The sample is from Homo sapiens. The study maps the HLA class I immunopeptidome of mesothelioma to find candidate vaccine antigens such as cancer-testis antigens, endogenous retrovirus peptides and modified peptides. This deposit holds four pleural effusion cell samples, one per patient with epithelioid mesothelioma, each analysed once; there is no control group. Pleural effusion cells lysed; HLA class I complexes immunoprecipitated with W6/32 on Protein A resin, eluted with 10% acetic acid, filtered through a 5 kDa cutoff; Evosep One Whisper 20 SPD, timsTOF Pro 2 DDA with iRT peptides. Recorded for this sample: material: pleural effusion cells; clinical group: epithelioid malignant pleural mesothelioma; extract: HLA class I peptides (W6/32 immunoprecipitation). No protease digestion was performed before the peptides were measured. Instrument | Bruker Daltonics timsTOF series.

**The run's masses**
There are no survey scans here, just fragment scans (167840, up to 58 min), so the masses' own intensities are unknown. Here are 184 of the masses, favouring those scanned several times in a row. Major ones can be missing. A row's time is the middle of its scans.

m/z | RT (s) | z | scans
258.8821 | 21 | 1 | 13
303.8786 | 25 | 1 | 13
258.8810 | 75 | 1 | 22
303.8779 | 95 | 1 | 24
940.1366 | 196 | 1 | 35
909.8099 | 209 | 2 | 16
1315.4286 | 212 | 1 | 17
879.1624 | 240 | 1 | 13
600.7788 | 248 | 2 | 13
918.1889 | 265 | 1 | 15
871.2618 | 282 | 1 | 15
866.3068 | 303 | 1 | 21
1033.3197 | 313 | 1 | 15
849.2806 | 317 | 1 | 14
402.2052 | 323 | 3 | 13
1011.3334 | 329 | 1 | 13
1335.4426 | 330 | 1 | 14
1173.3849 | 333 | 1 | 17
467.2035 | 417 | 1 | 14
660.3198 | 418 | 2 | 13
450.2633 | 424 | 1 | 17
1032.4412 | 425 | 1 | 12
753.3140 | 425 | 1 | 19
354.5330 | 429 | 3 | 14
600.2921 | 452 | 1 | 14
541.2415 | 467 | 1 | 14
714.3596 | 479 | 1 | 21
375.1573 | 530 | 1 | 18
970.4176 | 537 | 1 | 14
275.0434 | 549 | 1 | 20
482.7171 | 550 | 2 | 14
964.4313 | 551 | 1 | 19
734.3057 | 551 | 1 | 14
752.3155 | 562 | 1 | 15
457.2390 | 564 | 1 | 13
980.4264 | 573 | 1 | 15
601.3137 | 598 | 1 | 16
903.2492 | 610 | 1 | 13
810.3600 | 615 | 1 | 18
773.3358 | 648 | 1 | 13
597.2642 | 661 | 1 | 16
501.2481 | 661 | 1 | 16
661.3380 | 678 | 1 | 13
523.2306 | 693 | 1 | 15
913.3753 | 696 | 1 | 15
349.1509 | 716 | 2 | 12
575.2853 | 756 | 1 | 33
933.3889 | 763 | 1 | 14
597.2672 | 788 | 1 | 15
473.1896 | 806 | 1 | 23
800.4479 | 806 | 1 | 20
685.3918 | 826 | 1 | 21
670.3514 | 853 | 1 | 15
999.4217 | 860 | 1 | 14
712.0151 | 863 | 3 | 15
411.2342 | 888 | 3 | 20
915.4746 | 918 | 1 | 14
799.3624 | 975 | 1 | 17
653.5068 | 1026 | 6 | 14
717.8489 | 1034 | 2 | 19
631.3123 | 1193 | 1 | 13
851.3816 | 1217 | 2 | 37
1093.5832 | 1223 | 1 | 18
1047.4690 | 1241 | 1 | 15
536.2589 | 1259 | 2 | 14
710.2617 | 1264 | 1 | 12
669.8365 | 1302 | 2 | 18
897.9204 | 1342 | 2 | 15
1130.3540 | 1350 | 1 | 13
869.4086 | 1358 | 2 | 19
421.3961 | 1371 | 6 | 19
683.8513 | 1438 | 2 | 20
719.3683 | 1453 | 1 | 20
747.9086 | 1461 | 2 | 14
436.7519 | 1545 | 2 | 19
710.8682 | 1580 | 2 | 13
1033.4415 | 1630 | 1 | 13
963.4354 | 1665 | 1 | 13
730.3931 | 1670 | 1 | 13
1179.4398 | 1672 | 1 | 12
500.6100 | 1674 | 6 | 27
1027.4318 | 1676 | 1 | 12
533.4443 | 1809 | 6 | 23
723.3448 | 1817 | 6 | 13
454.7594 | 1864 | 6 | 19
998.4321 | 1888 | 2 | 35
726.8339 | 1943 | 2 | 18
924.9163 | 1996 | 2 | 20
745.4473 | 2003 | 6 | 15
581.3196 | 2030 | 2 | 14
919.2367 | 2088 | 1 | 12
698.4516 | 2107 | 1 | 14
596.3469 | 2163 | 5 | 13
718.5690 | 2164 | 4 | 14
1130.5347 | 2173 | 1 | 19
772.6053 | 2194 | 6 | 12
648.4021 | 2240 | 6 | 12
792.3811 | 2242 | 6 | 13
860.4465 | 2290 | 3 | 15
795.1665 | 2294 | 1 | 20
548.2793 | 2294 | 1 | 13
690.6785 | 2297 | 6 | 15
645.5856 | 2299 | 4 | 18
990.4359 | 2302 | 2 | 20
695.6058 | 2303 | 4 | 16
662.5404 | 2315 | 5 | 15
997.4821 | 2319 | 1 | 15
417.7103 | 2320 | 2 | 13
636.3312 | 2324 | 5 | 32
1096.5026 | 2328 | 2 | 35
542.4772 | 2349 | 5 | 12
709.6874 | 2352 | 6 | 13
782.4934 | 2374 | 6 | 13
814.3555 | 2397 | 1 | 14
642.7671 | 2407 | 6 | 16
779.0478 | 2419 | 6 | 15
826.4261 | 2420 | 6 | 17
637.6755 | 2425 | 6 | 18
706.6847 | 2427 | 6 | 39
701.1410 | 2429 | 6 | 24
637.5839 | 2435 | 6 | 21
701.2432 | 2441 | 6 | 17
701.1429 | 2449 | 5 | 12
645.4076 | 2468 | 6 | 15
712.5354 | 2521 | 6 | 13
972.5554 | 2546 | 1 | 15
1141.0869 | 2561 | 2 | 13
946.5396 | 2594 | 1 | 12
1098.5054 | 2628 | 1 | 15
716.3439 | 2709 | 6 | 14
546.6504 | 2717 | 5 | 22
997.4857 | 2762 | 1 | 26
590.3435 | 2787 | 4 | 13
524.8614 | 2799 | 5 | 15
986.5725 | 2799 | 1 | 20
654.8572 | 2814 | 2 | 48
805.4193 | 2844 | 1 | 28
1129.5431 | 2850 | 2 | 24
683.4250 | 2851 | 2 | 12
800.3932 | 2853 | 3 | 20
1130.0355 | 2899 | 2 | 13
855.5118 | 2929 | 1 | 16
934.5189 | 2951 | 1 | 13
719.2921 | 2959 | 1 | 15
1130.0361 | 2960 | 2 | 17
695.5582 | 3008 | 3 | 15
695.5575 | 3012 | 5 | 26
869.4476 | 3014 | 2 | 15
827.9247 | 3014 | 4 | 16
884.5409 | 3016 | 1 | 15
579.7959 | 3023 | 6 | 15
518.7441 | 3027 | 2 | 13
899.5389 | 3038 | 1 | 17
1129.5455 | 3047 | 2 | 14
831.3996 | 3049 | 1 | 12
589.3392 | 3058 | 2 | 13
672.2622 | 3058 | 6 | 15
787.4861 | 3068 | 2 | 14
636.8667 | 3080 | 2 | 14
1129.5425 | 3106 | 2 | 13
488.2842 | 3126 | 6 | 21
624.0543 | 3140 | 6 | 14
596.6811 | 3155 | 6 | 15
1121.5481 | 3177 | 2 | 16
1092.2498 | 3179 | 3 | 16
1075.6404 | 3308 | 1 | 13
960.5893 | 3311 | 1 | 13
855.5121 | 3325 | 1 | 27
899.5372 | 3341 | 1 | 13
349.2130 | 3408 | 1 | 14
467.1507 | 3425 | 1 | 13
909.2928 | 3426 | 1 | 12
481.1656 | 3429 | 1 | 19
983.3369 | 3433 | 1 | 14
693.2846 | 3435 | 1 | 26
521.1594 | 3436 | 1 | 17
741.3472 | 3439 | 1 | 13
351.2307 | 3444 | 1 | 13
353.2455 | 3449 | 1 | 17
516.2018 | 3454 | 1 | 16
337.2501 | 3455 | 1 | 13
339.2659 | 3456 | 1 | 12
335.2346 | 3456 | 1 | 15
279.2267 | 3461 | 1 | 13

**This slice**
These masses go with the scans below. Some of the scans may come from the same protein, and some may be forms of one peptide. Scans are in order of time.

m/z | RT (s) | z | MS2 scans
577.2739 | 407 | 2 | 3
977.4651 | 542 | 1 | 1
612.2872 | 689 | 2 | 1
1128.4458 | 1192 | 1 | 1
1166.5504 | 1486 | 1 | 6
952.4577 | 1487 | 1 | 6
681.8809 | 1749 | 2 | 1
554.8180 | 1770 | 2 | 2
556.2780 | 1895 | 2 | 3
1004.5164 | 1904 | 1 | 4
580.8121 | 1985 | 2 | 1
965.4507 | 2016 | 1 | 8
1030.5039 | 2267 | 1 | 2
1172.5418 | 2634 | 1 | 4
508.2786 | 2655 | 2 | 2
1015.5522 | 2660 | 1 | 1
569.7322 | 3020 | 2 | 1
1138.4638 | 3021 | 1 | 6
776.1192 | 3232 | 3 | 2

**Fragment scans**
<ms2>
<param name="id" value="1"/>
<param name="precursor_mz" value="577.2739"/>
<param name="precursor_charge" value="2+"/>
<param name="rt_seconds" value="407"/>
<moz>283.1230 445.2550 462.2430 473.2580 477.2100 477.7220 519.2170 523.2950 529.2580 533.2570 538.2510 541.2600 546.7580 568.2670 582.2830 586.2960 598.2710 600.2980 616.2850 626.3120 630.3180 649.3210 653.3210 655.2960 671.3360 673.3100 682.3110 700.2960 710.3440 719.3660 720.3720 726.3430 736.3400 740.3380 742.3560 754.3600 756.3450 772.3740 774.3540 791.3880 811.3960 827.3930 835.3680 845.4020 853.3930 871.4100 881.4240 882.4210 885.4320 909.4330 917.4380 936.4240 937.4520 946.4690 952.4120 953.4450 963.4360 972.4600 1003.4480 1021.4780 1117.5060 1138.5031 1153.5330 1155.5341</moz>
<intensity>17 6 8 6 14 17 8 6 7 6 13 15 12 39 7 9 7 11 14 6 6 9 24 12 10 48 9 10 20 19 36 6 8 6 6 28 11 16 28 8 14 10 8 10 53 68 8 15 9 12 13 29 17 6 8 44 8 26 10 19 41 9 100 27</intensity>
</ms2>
Matches:
  AEAKESGPTTY, very likely, 95%
Fragment ions: precursor at 1153.5330, b9 at 871.4100, b9-H2O at 853.3930, b7 at 673.3100, y9 at 953.4450, precursor-H2O++ at 568.2670, y9-NH3 at 936.4240, b10 at 972.4600, b10-H2O++ at 477.7220, y2 at 283.1230, y8 at 882.4210, y9++ at 477.2100, b6 at 616.2850, y5 at 538.2510, b7-H2O at 655.2960, b5 at 529.2580, b6-H2O at 598.2710, y10-NH3++ at 533.2570

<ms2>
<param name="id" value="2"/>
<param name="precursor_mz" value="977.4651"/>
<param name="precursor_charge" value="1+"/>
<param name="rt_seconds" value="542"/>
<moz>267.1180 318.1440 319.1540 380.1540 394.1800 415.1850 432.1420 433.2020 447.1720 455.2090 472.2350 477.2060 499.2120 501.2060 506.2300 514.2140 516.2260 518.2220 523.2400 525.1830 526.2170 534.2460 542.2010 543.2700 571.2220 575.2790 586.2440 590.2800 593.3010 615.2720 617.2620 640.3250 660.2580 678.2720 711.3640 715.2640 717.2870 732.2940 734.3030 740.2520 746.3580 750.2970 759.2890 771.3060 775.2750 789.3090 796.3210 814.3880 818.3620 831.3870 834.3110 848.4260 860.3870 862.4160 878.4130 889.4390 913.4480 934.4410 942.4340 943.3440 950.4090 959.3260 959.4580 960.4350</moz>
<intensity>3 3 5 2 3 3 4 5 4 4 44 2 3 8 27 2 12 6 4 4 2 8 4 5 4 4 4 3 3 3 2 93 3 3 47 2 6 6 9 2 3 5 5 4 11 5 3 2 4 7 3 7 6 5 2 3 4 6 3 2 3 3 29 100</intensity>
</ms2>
Matches:
  EHAPAPQEV, near certain, 99%
Fragment ions: precursor-NH3 at 960.4350, y6 at 640.3250, y7 at 711.3640, y4 at 472.2350, precursor-H2O at 959.4580, b5 at 506.2300, y8-NH3 at 831.3870, y8 at 848.4260, b8 at 860.3870, y5 at 543.2700, y4-NH3 at 455.2090, int. PAPQE at 523.2400

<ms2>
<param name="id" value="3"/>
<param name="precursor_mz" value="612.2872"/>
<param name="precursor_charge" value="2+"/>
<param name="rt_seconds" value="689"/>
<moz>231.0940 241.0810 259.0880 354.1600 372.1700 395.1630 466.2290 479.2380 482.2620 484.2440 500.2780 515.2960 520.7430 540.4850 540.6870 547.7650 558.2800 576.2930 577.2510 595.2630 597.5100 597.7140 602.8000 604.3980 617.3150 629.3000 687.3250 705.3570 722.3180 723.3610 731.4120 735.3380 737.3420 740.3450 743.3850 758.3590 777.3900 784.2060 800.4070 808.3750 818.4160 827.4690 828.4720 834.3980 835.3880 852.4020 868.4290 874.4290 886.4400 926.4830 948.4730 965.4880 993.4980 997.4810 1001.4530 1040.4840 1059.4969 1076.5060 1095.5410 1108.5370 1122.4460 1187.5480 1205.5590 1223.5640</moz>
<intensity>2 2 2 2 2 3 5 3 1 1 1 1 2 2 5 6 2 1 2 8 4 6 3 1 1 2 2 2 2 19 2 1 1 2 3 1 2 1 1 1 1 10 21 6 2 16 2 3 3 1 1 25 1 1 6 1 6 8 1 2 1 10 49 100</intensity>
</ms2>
Matches:
  EELEKEKDGF, near certain, 99%
Fragment ions: precursor at 1223.5640, y8 at 965.4880, y6 at 723.3610, y7 at 852.4020, y9-H2O at 1076.5060, y5 at 595.2630, y9++ at 547.7650, b8 at 1001.4530, y7-H2O at 834.3980, y4 at 466.2290, b7 at 886.4400, y5-H2O at 577.2510, b5 at 629.3000, y6-H2O at 705.3570, a2 at 231.0940, b3-H2O at 354.1600, y7-NH3 at 835.3880, b9-H2O++ at 520.7430, b3 at 372.1700, b6-H2O at 740.3450, b2 at 259.0880, b2-H2O at 241.0810, b7-H2O at 868.4290, b9-H2O at 1040.4840, y8-NH3 at 948.4730, b6 at 758.3590

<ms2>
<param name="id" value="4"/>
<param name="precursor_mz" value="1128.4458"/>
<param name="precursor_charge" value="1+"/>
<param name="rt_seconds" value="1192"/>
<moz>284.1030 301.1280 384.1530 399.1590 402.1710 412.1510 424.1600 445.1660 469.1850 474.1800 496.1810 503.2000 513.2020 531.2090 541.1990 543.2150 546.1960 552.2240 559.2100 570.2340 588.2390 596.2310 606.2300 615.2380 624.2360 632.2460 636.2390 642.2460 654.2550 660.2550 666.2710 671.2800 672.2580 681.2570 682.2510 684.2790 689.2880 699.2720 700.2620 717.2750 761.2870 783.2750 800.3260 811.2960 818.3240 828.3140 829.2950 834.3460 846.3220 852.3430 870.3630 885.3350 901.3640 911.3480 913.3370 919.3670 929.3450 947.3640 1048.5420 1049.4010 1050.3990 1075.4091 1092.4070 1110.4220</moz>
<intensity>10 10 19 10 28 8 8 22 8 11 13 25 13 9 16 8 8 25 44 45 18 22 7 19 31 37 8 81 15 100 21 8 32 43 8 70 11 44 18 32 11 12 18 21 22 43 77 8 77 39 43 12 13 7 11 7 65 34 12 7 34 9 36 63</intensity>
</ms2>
Matches:
  EEWNTGETY, near certain, 99%
Fragment ions: b5 at 660.2550, b5-H2O at 642.2460, b7 at 846.3220, b7-NH3 at 829.2950, y6 at 684.2790, b8-H2O at 929.3450, precursor-H2O at 1110.4220, y5 at 570.2340, b4 at 559.2100, b6-H2O at 699.2720, y7 at 870.3630, b7-H2O at 828.3140, y7-H2O at 852.3430, b8 at 947.3640, b6 at 717.2750, int. WNT at 402.1710, y5-H2O at 552.2240, b3 at 445.1660, a7 at 818.3240, y6-H2O at 666.2710, b4-H2O at 541.1990, a6 at 689.2880, int. WN at 301.1280, a4 at 531.2090, y4 at 469.1850, a8 at 919.3670

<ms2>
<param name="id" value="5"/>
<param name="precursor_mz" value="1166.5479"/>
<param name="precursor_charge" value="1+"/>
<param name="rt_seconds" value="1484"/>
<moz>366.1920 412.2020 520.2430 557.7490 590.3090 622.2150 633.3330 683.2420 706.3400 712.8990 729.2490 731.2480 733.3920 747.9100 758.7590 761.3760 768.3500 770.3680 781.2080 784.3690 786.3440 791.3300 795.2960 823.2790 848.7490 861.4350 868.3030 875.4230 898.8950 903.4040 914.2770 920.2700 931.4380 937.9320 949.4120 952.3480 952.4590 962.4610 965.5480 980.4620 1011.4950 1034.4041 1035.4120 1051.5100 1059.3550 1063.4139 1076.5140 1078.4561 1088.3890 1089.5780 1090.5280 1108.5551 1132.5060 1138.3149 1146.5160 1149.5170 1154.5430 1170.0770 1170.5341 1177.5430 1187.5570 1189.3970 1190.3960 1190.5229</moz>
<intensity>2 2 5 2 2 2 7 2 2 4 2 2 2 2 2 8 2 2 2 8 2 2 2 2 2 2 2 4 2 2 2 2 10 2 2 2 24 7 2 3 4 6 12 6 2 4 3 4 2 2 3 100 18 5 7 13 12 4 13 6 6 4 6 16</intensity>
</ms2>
Matches:
  DVPAHLQNSW, near certain, 99%
Fragment ions: y8 at 952.4590, precursor-NH3 at 1149.5170, y6 at 784.3690, b7 at 761.3760, b6 at 633.3330, b9 at 962.4610, y9 at 1051.5100, b5 at 520.2430, b8 at 875.4230, a7 at 733.3920

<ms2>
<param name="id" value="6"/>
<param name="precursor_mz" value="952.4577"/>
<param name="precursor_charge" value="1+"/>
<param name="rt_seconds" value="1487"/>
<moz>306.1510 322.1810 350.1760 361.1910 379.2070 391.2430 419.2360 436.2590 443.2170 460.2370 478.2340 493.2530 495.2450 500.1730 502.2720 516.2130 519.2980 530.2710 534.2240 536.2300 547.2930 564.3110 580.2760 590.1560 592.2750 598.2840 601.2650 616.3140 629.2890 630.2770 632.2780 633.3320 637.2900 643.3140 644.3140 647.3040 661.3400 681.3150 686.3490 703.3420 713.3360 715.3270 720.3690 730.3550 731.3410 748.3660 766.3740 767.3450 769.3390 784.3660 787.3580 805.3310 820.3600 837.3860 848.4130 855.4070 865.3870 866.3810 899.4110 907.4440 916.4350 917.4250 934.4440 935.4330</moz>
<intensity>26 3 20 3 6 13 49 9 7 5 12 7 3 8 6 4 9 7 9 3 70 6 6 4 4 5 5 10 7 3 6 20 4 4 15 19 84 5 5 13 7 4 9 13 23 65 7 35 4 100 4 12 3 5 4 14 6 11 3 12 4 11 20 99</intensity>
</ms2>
Against scan 5, this peptide measures about 214.09 Da lighter. Shared peaks include scan 5's y6. Shifted by that mass: that scan's b5 to 306.1510 (b3 here), b6 to 419.2360 (b4 here), b7 to 547.2930 (b5 here), b8 to 661.3400 (b6 here), b9 to 748.3660 (b7 here).
Matches:
  PAHLQNSW, near certain, 99%
Fragment ions: y6 at 784.3660, precursor-NH3 at 935.4330, b6 at 661.3400, b5 at 547.2930, b7 at 748.3660, b4 at 419.2360, y6-NH3 at 767.3450, b3 at 306.1510, b7-NH3 at 731.3410, a6 at 633.3320, precursor-H2O at 934.4440, y5 at 647.3040, b6-NH3 at 644.3140, y7 at 855.4070, a4 at 391.2430, b7-H2O at 730.3550, a7 at 720.3690, y4 at 534.2240, a5 at 519.2980, b5-NH3 at 530.2710, int. HLQN at 493.2530, y5-H2O at 629.2890, int. LQNS at 443.2170, int. HLQ at 379.2070, y7-H2O at 837.3860, y4-H2O at 516.2130, y5-NH3 at 630.2770, int. AHL at 322.1810

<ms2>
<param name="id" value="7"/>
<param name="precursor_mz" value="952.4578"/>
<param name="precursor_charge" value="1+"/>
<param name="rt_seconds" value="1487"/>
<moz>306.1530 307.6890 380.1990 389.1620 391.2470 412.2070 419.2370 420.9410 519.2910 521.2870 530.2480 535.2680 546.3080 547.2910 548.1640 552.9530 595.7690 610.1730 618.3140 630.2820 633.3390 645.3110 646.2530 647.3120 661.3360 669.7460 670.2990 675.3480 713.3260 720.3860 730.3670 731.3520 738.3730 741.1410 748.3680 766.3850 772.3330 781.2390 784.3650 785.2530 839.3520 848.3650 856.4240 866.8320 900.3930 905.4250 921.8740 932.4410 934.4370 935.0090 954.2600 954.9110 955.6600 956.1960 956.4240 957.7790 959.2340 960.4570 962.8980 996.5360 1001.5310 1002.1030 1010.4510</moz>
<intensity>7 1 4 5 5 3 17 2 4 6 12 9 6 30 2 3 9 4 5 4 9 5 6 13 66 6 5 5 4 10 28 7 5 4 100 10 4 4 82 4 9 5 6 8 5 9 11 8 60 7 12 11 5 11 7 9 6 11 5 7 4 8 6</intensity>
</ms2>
Same precursor as scan 6 and at about the same time. Recurring here: scan 6's b3, b4, b5, b6, b7, y5 and y6.
Matches:
  PAHLQNSW, near certain, 99%
Fragment ions: b7 at 748.3680, y6 at 784.3650, b6 at 661.3360, precursor-H2O at 934.4370, b5 at 547.2910, b4 at 419.2370, y5 at 647.3120, a6 at 633.3390, b3 at 306.1530, a4 at 391.2470, y5-NH3 at 630.2820

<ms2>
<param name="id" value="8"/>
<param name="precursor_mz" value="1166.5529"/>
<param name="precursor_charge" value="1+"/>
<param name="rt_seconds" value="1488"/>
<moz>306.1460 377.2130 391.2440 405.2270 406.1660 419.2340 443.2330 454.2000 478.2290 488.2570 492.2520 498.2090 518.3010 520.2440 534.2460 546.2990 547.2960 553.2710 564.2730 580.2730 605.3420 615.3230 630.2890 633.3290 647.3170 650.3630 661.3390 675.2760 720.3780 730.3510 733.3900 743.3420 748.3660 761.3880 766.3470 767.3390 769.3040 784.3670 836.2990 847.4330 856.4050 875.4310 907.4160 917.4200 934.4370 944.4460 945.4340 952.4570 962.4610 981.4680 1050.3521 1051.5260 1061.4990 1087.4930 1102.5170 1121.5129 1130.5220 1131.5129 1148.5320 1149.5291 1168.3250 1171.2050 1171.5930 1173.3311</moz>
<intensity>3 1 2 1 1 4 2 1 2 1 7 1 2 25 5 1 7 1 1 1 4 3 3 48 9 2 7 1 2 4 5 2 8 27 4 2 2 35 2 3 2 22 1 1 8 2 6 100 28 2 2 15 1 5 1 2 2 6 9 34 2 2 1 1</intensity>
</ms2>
The same precursor as scan 5 and at about the same time. The peaks in common include that scan's b5, b6, b7, b8, b9, y6, y8 and y9.
Matches:
  DVPAHLQNSW, near certain, 99%
Fragment ions: y8 at 952.4570, b6 at 633.3290, y6 at 784.3670, precursor-NH3 at 1149.5291, b9 at 962.4610, b7 at 761.3880, b5 at 520.2440, b8 at 875.4310, y9 at 1051.5260, precursor-H2O at 1148.5320, y5 at 647.3170, y8-H2O at 934.4370, int. PAHLQN at 661.3390, a5 at 492.2520, int. PAHLQ at 547.2960, b9-NH3 at 945.4340, a7 at 733.3900, a6 at 605.3420, int. PAHL at 419.2340, y6-H2O at 766.3470, y5-NH3 at 630.2890, a8 at 847.4330, b6-H2O at 615.3230, b9-H2O at 944.4460, y6-NH3 at 767.3390, y3 at 406.1660, int. VPAH at 405.2270

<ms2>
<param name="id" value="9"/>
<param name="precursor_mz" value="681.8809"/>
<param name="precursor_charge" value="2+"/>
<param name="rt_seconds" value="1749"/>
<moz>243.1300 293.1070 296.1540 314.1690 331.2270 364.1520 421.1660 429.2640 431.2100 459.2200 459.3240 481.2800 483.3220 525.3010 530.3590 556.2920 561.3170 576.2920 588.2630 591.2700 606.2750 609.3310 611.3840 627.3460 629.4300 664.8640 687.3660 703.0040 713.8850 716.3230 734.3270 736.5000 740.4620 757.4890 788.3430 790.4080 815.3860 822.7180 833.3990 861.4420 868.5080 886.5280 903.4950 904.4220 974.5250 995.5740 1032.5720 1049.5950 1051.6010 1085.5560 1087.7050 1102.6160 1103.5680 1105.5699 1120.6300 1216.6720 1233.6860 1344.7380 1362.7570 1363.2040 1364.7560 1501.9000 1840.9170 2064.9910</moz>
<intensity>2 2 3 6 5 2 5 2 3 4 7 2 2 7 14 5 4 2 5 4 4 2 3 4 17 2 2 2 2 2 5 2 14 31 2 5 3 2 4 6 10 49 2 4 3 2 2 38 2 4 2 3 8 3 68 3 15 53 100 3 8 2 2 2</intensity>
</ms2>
Matches:
  ELAYEQVAKALK, near certain, 99%
Fragment ions: precursor at 1362.7570, y10 at 1120.6300, y8 at 886.5280, y9 at 1049.5950, y7 at 757.4890, y6 at 629.4300, y5 at 530.3590, y7-NH3 at 740.4620, y8-H2O at 868.5080, b10 at 1103.5680, y4 at 459.3240, y9++ at 525.3010, b3 at 314.1690, y3 at 331.2270, b5-H2O at 588.2630, b6 at 734.3270, int. YEQ at 421.1660, b5 at 606.2750, b7 at 833.3990, b8 at 904.4220, b4-H2O at 459.2200, b10-H2O at 1085.5560, y10-H2O at 1102.6160, b11 at 1216.6720, b7-H2O at 815.3860, b3-H2O at 296.1540, b6-H2O at 716.3230, b2 at 243.1300, y9-NH3 at 1032.5720, int. YE at 293.1070, int. AYE at 364.1520

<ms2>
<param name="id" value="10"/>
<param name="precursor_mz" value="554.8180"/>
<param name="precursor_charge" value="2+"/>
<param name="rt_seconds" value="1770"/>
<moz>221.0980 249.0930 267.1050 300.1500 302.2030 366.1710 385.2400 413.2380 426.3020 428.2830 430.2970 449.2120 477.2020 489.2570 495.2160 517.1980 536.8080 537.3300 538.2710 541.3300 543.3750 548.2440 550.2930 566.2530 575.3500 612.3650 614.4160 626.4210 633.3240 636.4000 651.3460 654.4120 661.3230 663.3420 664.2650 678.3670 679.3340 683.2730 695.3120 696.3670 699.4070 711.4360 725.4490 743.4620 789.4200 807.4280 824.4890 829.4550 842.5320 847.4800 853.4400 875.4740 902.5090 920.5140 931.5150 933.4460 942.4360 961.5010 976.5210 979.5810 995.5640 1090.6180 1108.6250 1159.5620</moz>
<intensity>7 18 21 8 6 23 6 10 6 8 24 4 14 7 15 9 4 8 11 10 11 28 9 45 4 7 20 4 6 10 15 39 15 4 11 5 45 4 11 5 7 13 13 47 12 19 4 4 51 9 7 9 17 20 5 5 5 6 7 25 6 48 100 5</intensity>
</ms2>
Matches:
  EHVEAIKIGL, near certain, 99%
Fragment ions: precursor at 1108.6250, y8 at 842.5320, y7 at 743.4620, b5 at 566.2530, b6 at 679.3340, b5-H2O at 548.2440, y9 at 979.5810, y4 at 430.2970, b3 at 366.1710, b2 at 267.1050, y6 at 614.4160, b8 at 920.5140, b7 at 807.4280, b2-H2O at 249.0930, b8-H2O at 902.5090, b4 at 495.2160, b6-H2O at 661.3230, a6 at 651.3460, b4-H2O at 477.2020, y7-H2O at 725.4490, b7-H2O at 789.4200, y5 at 543.3750, int. VEAI at 413.2380, int. VEA at 300.1500, b9++ at 489.2570, int. AIKI at 426.3020, y3 at 302.2030

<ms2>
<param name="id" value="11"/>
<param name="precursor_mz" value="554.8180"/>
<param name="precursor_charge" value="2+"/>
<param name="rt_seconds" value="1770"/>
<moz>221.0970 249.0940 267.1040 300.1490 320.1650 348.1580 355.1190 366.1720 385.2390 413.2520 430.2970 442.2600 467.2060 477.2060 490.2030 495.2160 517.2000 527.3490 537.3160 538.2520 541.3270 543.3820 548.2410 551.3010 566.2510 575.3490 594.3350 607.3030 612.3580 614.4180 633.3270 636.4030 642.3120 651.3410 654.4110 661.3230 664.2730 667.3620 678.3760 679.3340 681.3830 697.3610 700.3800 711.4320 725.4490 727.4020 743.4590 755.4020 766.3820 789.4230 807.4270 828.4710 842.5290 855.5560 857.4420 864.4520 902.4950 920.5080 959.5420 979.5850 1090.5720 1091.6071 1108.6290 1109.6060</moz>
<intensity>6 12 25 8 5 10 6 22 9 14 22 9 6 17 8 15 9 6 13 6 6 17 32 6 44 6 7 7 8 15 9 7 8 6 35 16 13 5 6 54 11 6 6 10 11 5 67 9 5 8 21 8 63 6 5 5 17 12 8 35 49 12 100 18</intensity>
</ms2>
The same precursor as scan 10 and at about the same time. Shared peaks include scan 10's b7, b8, y4, y5, y6, y7, y8 and y9.
Matches:
  EHVEAIKIGL, near certain, 99%
Fragment ions: precursor at 1108.6290, y7 at 743.4590, y8 at 842.5290, b6 at 679.3340, b5 at 566.2510, y9 at 979.5850, b5-H2O at 548.2410, b2 at 267.1040, b3 at 366.1720, y4 at 430.2970, b7 at 807.4270, b8-H2O at 902.4950, b4-H2O at 477.2060, y5 at 543.3820, b6-H2O at 661.3230, y6 at 614.4180, b4 at 495.2160, y8-NH3++ at 413.2520, b8 at 920.5080, b2-H2O at 249.0940, y7-H2O at 725.4490, b3-H2O at 348.1580, int. EAIK at 442.2600, int. VEA at 300.1490, b7-H2O at 789.4230, a5 at 538.2520, a6 at 651.3410

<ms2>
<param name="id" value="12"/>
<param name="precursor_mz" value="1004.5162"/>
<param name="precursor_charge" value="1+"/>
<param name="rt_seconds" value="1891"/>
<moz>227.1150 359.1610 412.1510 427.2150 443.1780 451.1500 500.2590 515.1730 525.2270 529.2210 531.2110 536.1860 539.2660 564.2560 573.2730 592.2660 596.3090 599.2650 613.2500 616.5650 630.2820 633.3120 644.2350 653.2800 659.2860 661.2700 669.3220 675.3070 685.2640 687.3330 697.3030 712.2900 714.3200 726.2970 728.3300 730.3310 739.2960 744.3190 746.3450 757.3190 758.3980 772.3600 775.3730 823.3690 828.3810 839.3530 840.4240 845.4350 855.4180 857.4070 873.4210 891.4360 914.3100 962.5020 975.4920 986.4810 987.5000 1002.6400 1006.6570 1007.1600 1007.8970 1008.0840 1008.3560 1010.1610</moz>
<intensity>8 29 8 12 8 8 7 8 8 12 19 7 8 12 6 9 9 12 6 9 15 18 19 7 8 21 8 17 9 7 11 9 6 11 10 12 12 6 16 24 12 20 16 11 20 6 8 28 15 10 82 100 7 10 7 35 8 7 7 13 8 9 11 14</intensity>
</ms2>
Matches:
  SRDGMNIVL, very likely, 90%
Fragment ions: b8 at 873.4210, precursor-H2O at 986.4810, b3 at 359.1610, a8 at 845.4350, b7-NH3 at 757.3190, b6 at 661.2700, b6-NH3 at 644.2350, b8-H2O at 855.4180, b5-H2O at 529.2210, precursor-NH3 at 987.5000

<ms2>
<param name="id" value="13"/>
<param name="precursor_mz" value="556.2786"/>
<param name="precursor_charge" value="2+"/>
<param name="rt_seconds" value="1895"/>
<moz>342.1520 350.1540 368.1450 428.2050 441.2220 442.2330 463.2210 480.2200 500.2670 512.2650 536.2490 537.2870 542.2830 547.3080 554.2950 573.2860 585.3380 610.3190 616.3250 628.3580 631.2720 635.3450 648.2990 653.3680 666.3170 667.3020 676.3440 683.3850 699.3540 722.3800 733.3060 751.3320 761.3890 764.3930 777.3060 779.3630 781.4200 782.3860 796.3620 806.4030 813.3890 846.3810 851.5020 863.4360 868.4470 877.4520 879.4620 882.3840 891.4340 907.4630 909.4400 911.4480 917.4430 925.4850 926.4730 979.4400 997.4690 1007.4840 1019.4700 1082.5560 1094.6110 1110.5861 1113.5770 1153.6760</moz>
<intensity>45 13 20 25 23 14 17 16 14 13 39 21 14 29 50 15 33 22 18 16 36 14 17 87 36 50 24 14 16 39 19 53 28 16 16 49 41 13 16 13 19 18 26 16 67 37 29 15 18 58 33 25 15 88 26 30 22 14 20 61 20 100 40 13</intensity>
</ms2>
Matches:
  GEGSQVLVHW, near certain, 99%
Fragment ions: y8 at 925.4850, y5 at 653.3680, y7 at 868.4470, b9 at 907.4630, y4 at 554.2950, y2 at 342.1520, y6 at 781.4200, a9 at 879.4620, y3 at 441.2220, y6-NH3 at 764.3930, y3 iso1 at 442.2330
Further peaks fit a co-eluting peptide: NAIEHTLQW (2+, m/z 556.27): b4 at 428.2050, b6 at 666.3170, y6 at 813.3890, y7 at 926.4730

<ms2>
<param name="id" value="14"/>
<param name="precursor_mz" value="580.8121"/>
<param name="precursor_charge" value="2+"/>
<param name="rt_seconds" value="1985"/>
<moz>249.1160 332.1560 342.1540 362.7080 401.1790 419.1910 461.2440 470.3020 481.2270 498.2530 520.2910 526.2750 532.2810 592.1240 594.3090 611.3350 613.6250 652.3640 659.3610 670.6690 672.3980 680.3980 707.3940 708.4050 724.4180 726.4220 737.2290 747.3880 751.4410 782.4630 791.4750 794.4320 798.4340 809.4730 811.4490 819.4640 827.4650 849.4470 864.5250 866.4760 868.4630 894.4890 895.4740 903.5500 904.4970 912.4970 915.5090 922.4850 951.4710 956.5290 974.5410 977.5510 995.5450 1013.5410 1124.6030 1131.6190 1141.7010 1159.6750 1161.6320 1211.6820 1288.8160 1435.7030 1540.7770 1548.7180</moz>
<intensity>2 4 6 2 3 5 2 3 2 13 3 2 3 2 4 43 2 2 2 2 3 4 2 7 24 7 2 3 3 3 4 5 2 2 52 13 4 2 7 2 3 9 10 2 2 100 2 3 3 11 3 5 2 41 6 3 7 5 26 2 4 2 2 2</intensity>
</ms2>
Matches:
  FTTSILRHW, near certain, 99%
Fragment ions: y7 at 912.4970, y6 at 811.4490, y4 at 611.3350, y8 at 1013.5410, y5 at 724.4180, b7 at 819.4640, y3 at 498.2530, b8 at 956.5290, y7-NH3 at 895.4740, y7-H2O at 894.4890, y2 at 342.1540, b4-H2O at 419.1910, b3-H2O at 332.1560, a7 at 791.4750, y4-NH3 at 594.3090, int. SILR at 470.3020, y5-NH3 at 707.3940, y3-NH3 at 481.2270

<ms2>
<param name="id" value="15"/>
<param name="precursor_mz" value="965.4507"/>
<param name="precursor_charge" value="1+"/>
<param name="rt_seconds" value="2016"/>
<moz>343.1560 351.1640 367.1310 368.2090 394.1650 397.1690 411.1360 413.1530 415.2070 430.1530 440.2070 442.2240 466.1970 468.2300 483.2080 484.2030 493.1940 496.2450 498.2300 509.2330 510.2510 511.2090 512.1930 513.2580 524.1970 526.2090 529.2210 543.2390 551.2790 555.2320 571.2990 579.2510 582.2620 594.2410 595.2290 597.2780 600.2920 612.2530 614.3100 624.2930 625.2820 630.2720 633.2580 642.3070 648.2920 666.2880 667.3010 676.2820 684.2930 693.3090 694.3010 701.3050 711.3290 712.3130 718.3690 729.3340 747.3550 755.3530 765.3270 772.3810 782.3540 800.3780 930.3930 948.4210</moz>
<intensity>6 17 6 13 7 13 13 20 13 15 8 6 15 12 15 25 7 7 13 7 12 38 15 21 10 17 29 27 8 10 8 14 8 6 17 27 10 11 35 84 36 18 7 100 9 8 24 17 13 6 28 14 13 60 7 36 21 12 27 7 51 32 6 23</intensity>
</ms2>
Matches:
  SPPSVSSSAF, near certain, 98%
Fragment ions: b7 at 642.3070, b7-H2O at 624.2930, b9-H2O at 782.3540, b8 at 729.3340, a7 at 614.3100, b9 at 800.3780, y6 at 597.2780, precursor-NH3 at 948.4210, y6-H2O at 579.2510, y7 at 684.2930, b8-H2O at 711.3290, y5 at 498.2300, b5 at 468.2300, y7-H2O at 666.2880, a9 at 772.3810

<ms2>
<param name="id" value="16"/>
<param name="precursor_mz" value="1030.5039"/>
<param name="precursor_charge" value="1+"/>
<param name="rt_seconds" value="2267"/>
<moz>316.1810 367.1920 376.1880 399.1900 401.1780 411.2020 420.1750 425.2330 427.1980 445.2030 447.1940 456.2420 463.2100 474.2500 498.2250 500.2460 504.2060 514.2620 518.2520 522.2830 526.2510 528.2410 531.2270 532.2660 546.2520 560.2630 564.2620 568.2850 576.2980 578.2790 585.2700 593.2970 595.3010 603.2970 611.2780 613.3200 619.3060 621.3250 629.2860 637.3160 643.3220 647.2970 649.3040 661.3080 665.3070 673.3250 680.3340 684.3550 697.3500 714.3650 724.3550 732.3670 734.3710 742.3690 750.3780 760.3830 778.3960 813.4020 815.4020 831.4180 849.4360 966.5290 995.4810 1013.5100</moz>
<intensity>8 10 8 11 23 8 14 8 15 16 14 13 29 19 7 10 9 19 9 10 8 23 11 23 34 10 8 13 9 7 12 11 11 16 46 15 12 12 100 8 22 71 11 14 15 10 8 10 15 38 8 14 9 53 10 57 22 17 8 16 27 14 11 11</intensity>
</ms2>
Matches:
  EVFSTTLAY, near certain, 99%
Fragment ions: b6-H2O at 647.2970, b7-H2O at 760.3830, b5-H2O at 546.2520, b4 at 463.2100, b8 at 849.4360, b7 at 778.3960, b4-H2O at 445.2030, b8-H2O at 831.4180, b6 at 665.3070, y5 at 568.2850, precursor-NH3 at 1013.5100, b3 at 376.1880, b5 at 564.2620, y6-H2O at 637.3160, int. TTL at 316.1810

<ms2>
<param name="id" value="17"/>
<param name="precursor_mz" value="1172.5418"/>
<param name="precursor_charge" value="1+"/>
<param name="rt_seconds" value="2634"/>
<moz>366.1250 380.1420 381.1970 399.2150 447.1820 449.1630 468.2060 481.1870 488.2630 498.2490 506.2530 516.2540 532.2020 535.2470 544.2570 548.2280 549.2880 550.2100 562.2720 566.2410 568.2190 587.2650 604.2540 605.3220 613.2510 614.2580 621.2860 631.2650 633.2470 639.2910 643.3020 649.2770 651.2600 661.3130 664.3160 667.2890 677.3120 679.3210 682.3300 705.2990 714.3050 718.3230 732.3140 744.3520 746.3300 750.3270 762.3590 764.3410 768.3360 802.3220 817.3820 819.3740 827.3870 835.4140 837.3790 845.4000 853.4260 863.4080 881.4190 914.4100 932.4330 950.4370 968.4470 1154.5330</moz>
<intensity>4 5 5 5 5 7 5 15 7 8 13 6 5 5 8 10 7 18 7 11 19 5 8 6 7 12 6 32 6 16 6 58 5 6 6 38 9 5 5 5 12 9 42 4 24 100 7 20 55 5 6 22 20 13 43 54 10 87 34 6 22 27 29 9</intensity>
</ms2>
Matches:
  TTYDSVTISW, near certain, 99%
Fragment ions: b7-H2O at 750.3270, b8-H2O at 863.4080, b6-H2O at 649.2770, b7 at 768.3360, b6 at 667.2890, b8 at 881.4190, b9 at 968.4470, b9-H2O at 950.4370, b5 at 568.2190, b5-H2O at 550.2100, a6 at 639.2910, b4 at 481.1870, y4 at 506.2530, a8 at 853.4260, precursor-H2O at 1154.5330, y5 at 605.3220, int. TYD at 380.1420, int. YDS at 366.1250

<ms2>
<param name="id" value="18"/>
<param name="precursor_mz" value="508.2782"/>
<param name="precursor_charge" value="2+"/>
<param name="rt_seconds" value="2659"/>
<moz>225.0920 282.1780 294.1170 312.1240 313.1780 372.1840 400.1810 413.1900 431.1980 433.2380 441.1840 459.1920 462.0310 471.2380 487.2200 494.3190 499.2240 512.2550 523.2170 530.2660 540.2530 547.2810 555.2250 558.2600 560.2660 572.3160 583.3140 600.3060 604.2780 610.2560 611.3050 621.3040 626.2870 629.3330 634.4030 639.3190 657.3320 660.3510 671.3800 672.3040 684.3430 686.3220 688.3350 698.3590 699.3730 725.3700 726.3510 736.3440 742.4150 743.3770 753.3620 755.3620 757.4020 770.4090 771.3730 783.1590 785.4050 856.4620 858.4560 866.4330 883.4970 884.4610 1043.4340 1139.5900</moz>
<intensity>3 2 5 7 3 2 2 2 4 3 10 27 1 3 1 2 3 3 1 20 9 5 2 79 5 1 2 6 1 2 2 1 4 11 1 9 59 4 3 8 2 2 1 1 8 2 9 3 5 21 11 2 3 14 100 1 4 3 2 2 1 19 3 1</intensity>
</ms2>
Matches:
  SHSFVVNIL, near certain, 99%
Fragment ions: b7 at 771.3730, b5 at 558.2600, b6 at 657.3320, b4 at 459.1920, a7 at 743.3770, a5 at 530.2660, b8 at 884.4610, b7-H2O at 753.3620, a6 at 629.3330, b4-H2O at 441.1840, b5-H2O at 540.2530, b6-H2O at 639.3190, b3 at 312.1240, b3-H2O at 294.1170, a4 at 431.1980, b2 at 225.0920, a8 at 856.4620, int. VVN at 313.1780, int. SFVV at 433.2380, b8-H2O at 866.4330

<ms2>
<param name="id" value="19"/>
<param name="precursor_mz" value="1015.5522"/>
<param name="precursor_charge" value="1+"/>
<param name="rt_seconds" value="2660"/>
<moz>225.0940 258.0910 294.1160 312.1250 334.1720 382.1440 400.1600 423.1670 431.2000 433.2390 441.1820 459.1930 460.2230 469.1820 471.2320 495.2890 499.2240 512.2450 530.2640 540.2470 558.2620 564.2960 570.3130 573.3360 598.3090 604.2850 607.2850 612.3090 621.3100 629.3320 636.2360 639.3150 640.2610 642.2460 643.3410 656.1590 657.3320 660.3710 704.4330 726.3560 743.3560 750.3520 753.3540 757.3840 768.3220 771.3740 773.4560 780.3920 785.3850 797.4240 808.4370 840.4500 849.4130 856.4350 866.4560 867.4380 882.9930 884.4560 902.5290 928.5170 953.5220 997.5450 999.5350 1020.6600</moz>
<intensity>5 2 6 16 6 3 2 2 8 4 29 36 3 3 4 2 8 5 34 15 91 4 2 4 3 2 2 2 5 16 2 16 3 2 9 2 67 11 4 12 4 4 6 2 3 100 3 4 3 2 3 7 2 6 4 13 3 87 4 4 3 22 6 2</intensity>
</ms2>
The same neutral mass as scan 18, at another charge and at about the same time. Shared peaks include scan 18's b2, b3, b4, b5, b6, b7 and b8.
Matches:
  SHSFVVNIL, near certain, 99%
Fragment ions: b7 at 771.3740, b5 at 558.2620, b8 at 884.4560, b6 at 657.3320, b4 at 459.1930, a5 at 530.2640, b4-H2O at 441.1820, precursor-H2O at 997.5450, b3 at 312.1250, b6-H2O at 639.3150, a6 at 629.3320, b5-H2O at 540.2470, b8-NH3 at 867.4380, a4 at 431.2000, int. SFV at 334.1720, b7-H2O at 753.3540, b2 at 225.0940, y8 at 928.5170, y6 at 704.4330, b8-H2O at 866.4560, int. SFVV at 433.2390, int. HSFV at 471.2320, y7-H2O at 773.4560

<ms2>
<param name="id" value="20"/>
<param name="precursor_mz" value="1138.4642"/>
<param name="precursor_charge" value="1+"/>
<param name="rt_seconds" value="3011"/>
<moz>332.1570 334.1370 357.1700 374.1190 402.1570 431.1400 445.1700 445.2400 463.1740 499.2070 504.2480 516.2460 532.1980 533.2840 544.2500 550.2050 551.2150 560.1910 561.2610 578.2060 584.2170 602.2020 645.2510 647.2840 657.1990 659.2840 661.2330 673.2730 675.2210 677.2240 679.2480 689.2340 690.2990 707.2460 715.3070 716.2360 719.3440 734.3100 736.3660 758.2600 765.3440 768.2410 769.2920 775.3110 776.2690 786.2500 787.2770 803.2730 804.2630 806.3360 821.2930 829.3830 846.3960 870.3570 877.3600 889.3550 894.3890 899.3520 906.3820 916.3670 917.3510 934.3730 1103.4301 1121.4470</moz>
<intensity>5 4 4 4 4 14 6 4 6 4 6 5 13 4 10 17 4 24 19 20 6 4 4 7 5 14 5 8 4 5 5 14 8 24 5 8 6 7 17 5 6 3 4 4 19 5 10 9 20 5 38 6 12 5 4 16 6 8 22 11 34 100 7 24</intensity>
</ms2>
Matches:
  DEEGFENLW, near certain, 99%
Fragment ions: b8 at 934.3730, b7 at 821.2930, b8-NH3 at 917.3510, precursor-NH3 at 1121.4470, b5-H2O at 560.1910, b6 at 707.2460, a8 at 906.3820, b7-NH3 at 804.2630, b5 at 578.2060, y4 at 561.2610, a5 at 550.2050, b4 at 431.1400, b6-H2O at 689.2340, b8-H2O at 916.3670, y4-NH3 at 544.2500, b7-H2O at 803.2730, y7 at 894.3890, y6 at 765.3440, int. EEGF at 463.1740, int. FENL at 504.2480, a6 at 679.2480, int. ENL at 357.1700, b3 at 374.1190, y7-NH3 at 877.3600, int. EGF at 334.1370, a5 iso1 at 551.2150

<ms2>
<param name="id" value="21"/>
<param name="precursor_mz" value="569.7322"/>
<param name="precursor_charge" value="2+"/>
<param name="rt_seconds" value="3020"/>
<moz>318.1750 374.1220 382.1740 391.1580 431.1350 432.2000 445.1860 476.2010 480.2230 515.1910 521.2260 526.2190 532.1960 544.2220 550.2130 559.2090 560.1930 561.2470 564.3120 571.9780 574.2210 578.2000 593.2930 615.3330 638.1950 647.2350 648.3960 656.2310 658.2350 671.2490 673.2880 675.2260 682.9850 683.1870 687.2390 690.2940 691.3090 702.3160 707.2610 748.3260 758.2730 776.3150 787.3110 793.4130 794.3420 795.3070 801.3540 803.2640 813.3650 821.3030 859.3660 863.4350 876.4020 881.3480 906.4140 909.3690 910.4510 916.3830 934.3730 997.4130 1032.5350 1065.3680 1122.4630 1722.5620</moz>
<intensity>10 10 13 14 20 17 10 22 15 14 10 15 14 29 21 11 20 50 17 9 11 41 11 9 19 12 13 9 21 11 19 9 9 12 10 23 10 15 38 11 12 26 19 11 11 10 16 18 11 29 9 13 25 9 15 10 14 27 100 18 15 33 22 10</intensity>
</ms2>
Same neutral mass as scan 20, in a different charge state and at about the same time. Shared peaks include that scan's b3, b4, b5, b6, b7, b8 and y4.
Matches:
  DEEGFENLW, near certain, 99%
Fragment ions: b8 at 934.3730, y4 at 561.2470, b5 at 578.2000, b6 at 707.2610, b7 at 821.3030, y4-NH3 at 544.2220, b8-H2O at 916.3830, y7-H2O at 876.4020, y5-H2O at 690.2940, a5 at 550.2130, b5-H2O at 560.1930, b4 at 431.1350, b7-H2O at 803.2640, int. FEN at 391.1580, y6-NH3 at 748.3260, b3 at 374.1220, y2 at 318.1750, y5-NH3 at 691.3090

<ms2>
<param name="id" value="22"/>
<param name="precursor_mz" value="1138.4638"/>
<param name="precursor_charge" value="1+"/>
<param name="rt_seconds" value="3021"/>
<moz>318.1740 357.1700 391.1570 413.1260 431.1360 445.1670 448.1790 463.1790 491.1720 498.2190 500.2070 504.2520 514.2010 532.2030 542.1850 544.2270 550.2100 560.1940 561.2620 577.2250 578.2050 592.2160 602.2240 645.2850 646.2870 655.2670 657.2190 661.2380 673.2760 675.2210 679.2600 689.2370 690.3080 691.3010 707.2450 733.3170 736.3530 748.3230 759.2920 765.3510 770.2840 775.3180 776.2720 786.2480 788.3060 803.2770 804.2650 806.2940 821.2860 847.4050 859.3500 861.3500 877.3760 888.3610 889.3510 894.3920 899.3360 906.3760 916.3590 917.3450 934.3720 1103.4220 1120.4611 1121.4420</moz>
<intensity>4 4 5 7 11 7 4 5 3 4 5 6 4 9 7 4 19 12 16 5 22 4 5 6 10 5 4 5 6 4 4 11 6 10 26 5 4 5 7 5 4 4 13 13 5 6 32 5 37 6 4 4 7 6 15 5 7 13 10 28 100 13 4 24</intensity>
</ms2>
The same precursor as scan 20 and at about the same time. Shared peaks include that scan's b4, b5, b6, b7, b8, y4, y6 and y7.
Matches:
  DEEGFENLW, near certain, 99%
Fragment ions: b8 at 934.3720, b7 at 821.2860, b7-NH3 at 804.2650, b8-NH3 at 917.3450, b6 at 707.2450, precursor-NH3 at 1121.4420, b5 at 578.2050, a5 at 550.2100, y4 at 561.2620, a8 at 906.3760, b5-H2O at 560.1940, b6-H2O at 689.2370, b4 at 431.1360, y5-NH3 at 691.3010, b8-H2O at 916.3590, b4-H2O at 413.1260, b7-H2O at 803.2770, y6-NH3 at 748.3230, int. EEGF at 463.1790, int. FEN at 391.1570, y6 at 765.3510, y7 at 894.3920, a6 at 679.2600, int. GFEN at 448.1790, int. ENL at 357.1700

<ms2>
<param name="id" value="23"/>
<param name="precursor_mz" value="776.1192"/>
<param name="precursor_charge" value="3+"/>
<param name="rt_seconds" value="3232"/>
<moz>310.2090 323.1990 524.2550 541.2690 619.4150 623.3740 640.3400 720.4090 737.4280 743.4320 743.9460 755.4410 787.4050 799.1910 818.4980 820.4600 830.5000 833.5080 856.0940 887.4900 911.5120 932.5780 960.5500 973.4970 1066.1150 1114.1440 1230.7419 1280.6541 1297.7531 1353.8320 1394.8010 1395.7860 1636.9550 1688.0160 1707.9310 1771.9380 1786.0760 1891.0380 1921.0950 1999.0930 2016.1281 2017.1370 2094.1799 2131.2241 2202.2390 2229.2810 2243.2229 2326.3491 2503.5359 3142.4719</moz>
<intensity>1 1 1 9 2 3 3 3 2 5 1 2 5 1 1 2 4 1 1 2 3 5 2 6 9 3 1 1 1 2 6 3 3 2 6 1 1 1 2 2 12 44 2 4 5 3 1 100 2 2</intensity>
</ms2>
Matches:
  VPLPVIAELPPKVSVFVPPRDG, near certain, 99%
Fragment ions: precursor at 2326.3491, y19 at 2017.1370, y5 at 541.2690, y16 at 1707.9310, y9 at 973.4970, b9 at 932.5780, y7 at 787.4050, y21++ at 1114.1440, int. PVIAEL at 623.3740, y6 at 640.3400, b13 at 1353.8320, b6 at 619.4150, y19-H2O at 1999.0930, y18++ at 960.5500, b3 at 310.2090, b17 at 1786.0760

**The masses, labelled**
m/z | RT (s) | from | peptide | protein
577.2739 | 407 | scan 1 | AEAKESGPTTY | IGHM (or a close relative)
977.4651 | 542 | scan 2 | EHAPAPQEV | NRF1
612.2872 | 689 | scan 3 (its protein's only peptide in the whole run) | EELEKEKDGF | N4BP2L2 (rests on one peptide)
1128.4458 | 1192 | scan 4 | EEWNTGETY | IGHM
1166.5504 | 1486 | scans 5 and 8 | DVPAHLQNSW | CCDC47
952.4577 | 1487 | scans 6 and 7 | PAHLQNSW | CCDC47
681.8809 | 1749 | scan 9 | ELAYEQVAKALK | CLIC1
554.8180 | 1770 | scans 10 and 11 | EHVEAIKIGL | ZWINT
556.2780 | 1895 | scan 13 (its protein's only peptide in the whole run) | GEGSQVLVHW | FANCF (rests on one peptide)
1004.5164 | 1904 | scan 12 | SRDGMNIVL | INTS3
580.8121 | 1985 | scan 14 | FTTSILRHW | INTS3
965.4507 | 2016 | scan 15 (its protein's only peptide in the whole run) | SPPSVSSSAF | HIPK1 (rests on one peptide)
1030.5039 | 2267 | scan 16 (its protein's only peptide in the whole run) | EVFSTTLAY | MAP9 (rests on one peptide)
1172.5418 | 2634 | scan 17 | TTYDSVTISW | IGHM (or a close relative)
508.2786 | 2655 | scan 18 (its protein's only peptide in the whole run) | SHSFVVNIL | SQLE (rests on one peptide)
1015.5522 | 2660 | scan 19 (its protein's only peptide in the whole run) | SHSFVVNIL | SQLE (rests on one peptide)
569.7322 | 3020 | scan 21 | DEEGFENLW | IGHM
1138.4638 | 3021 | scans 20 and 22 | DEEGFENLW | IGHM
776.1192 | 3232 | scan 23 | VPLPVIAELPPKVSVFVPPRDG | IGHM (or a close relative)

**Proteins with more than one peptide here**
- Scans 1, 4, 17, 20, 21, 22 and 23: 5 peptides of Immunoglobulin heavy constant mu (IGHM, P01871). These scans cover residues 101-122, 166-176, 250-259, 403-411 and 440-448 of its 474 residues. 3 of the peptides could also come from a close relative.
- Scans 5, 6, 7 and 8: 2 peptides of PAT complex subunit CCDC47 (CCDC47, Q96A33). These scans cover residues 124-133 of its 483 residues.
- Scans 12 and 14: 2 peptides of Integrator complex subunit 3 (INTS3, Q68E01). These scans cover residues 115-123 and 872-880 of its 1043 residues.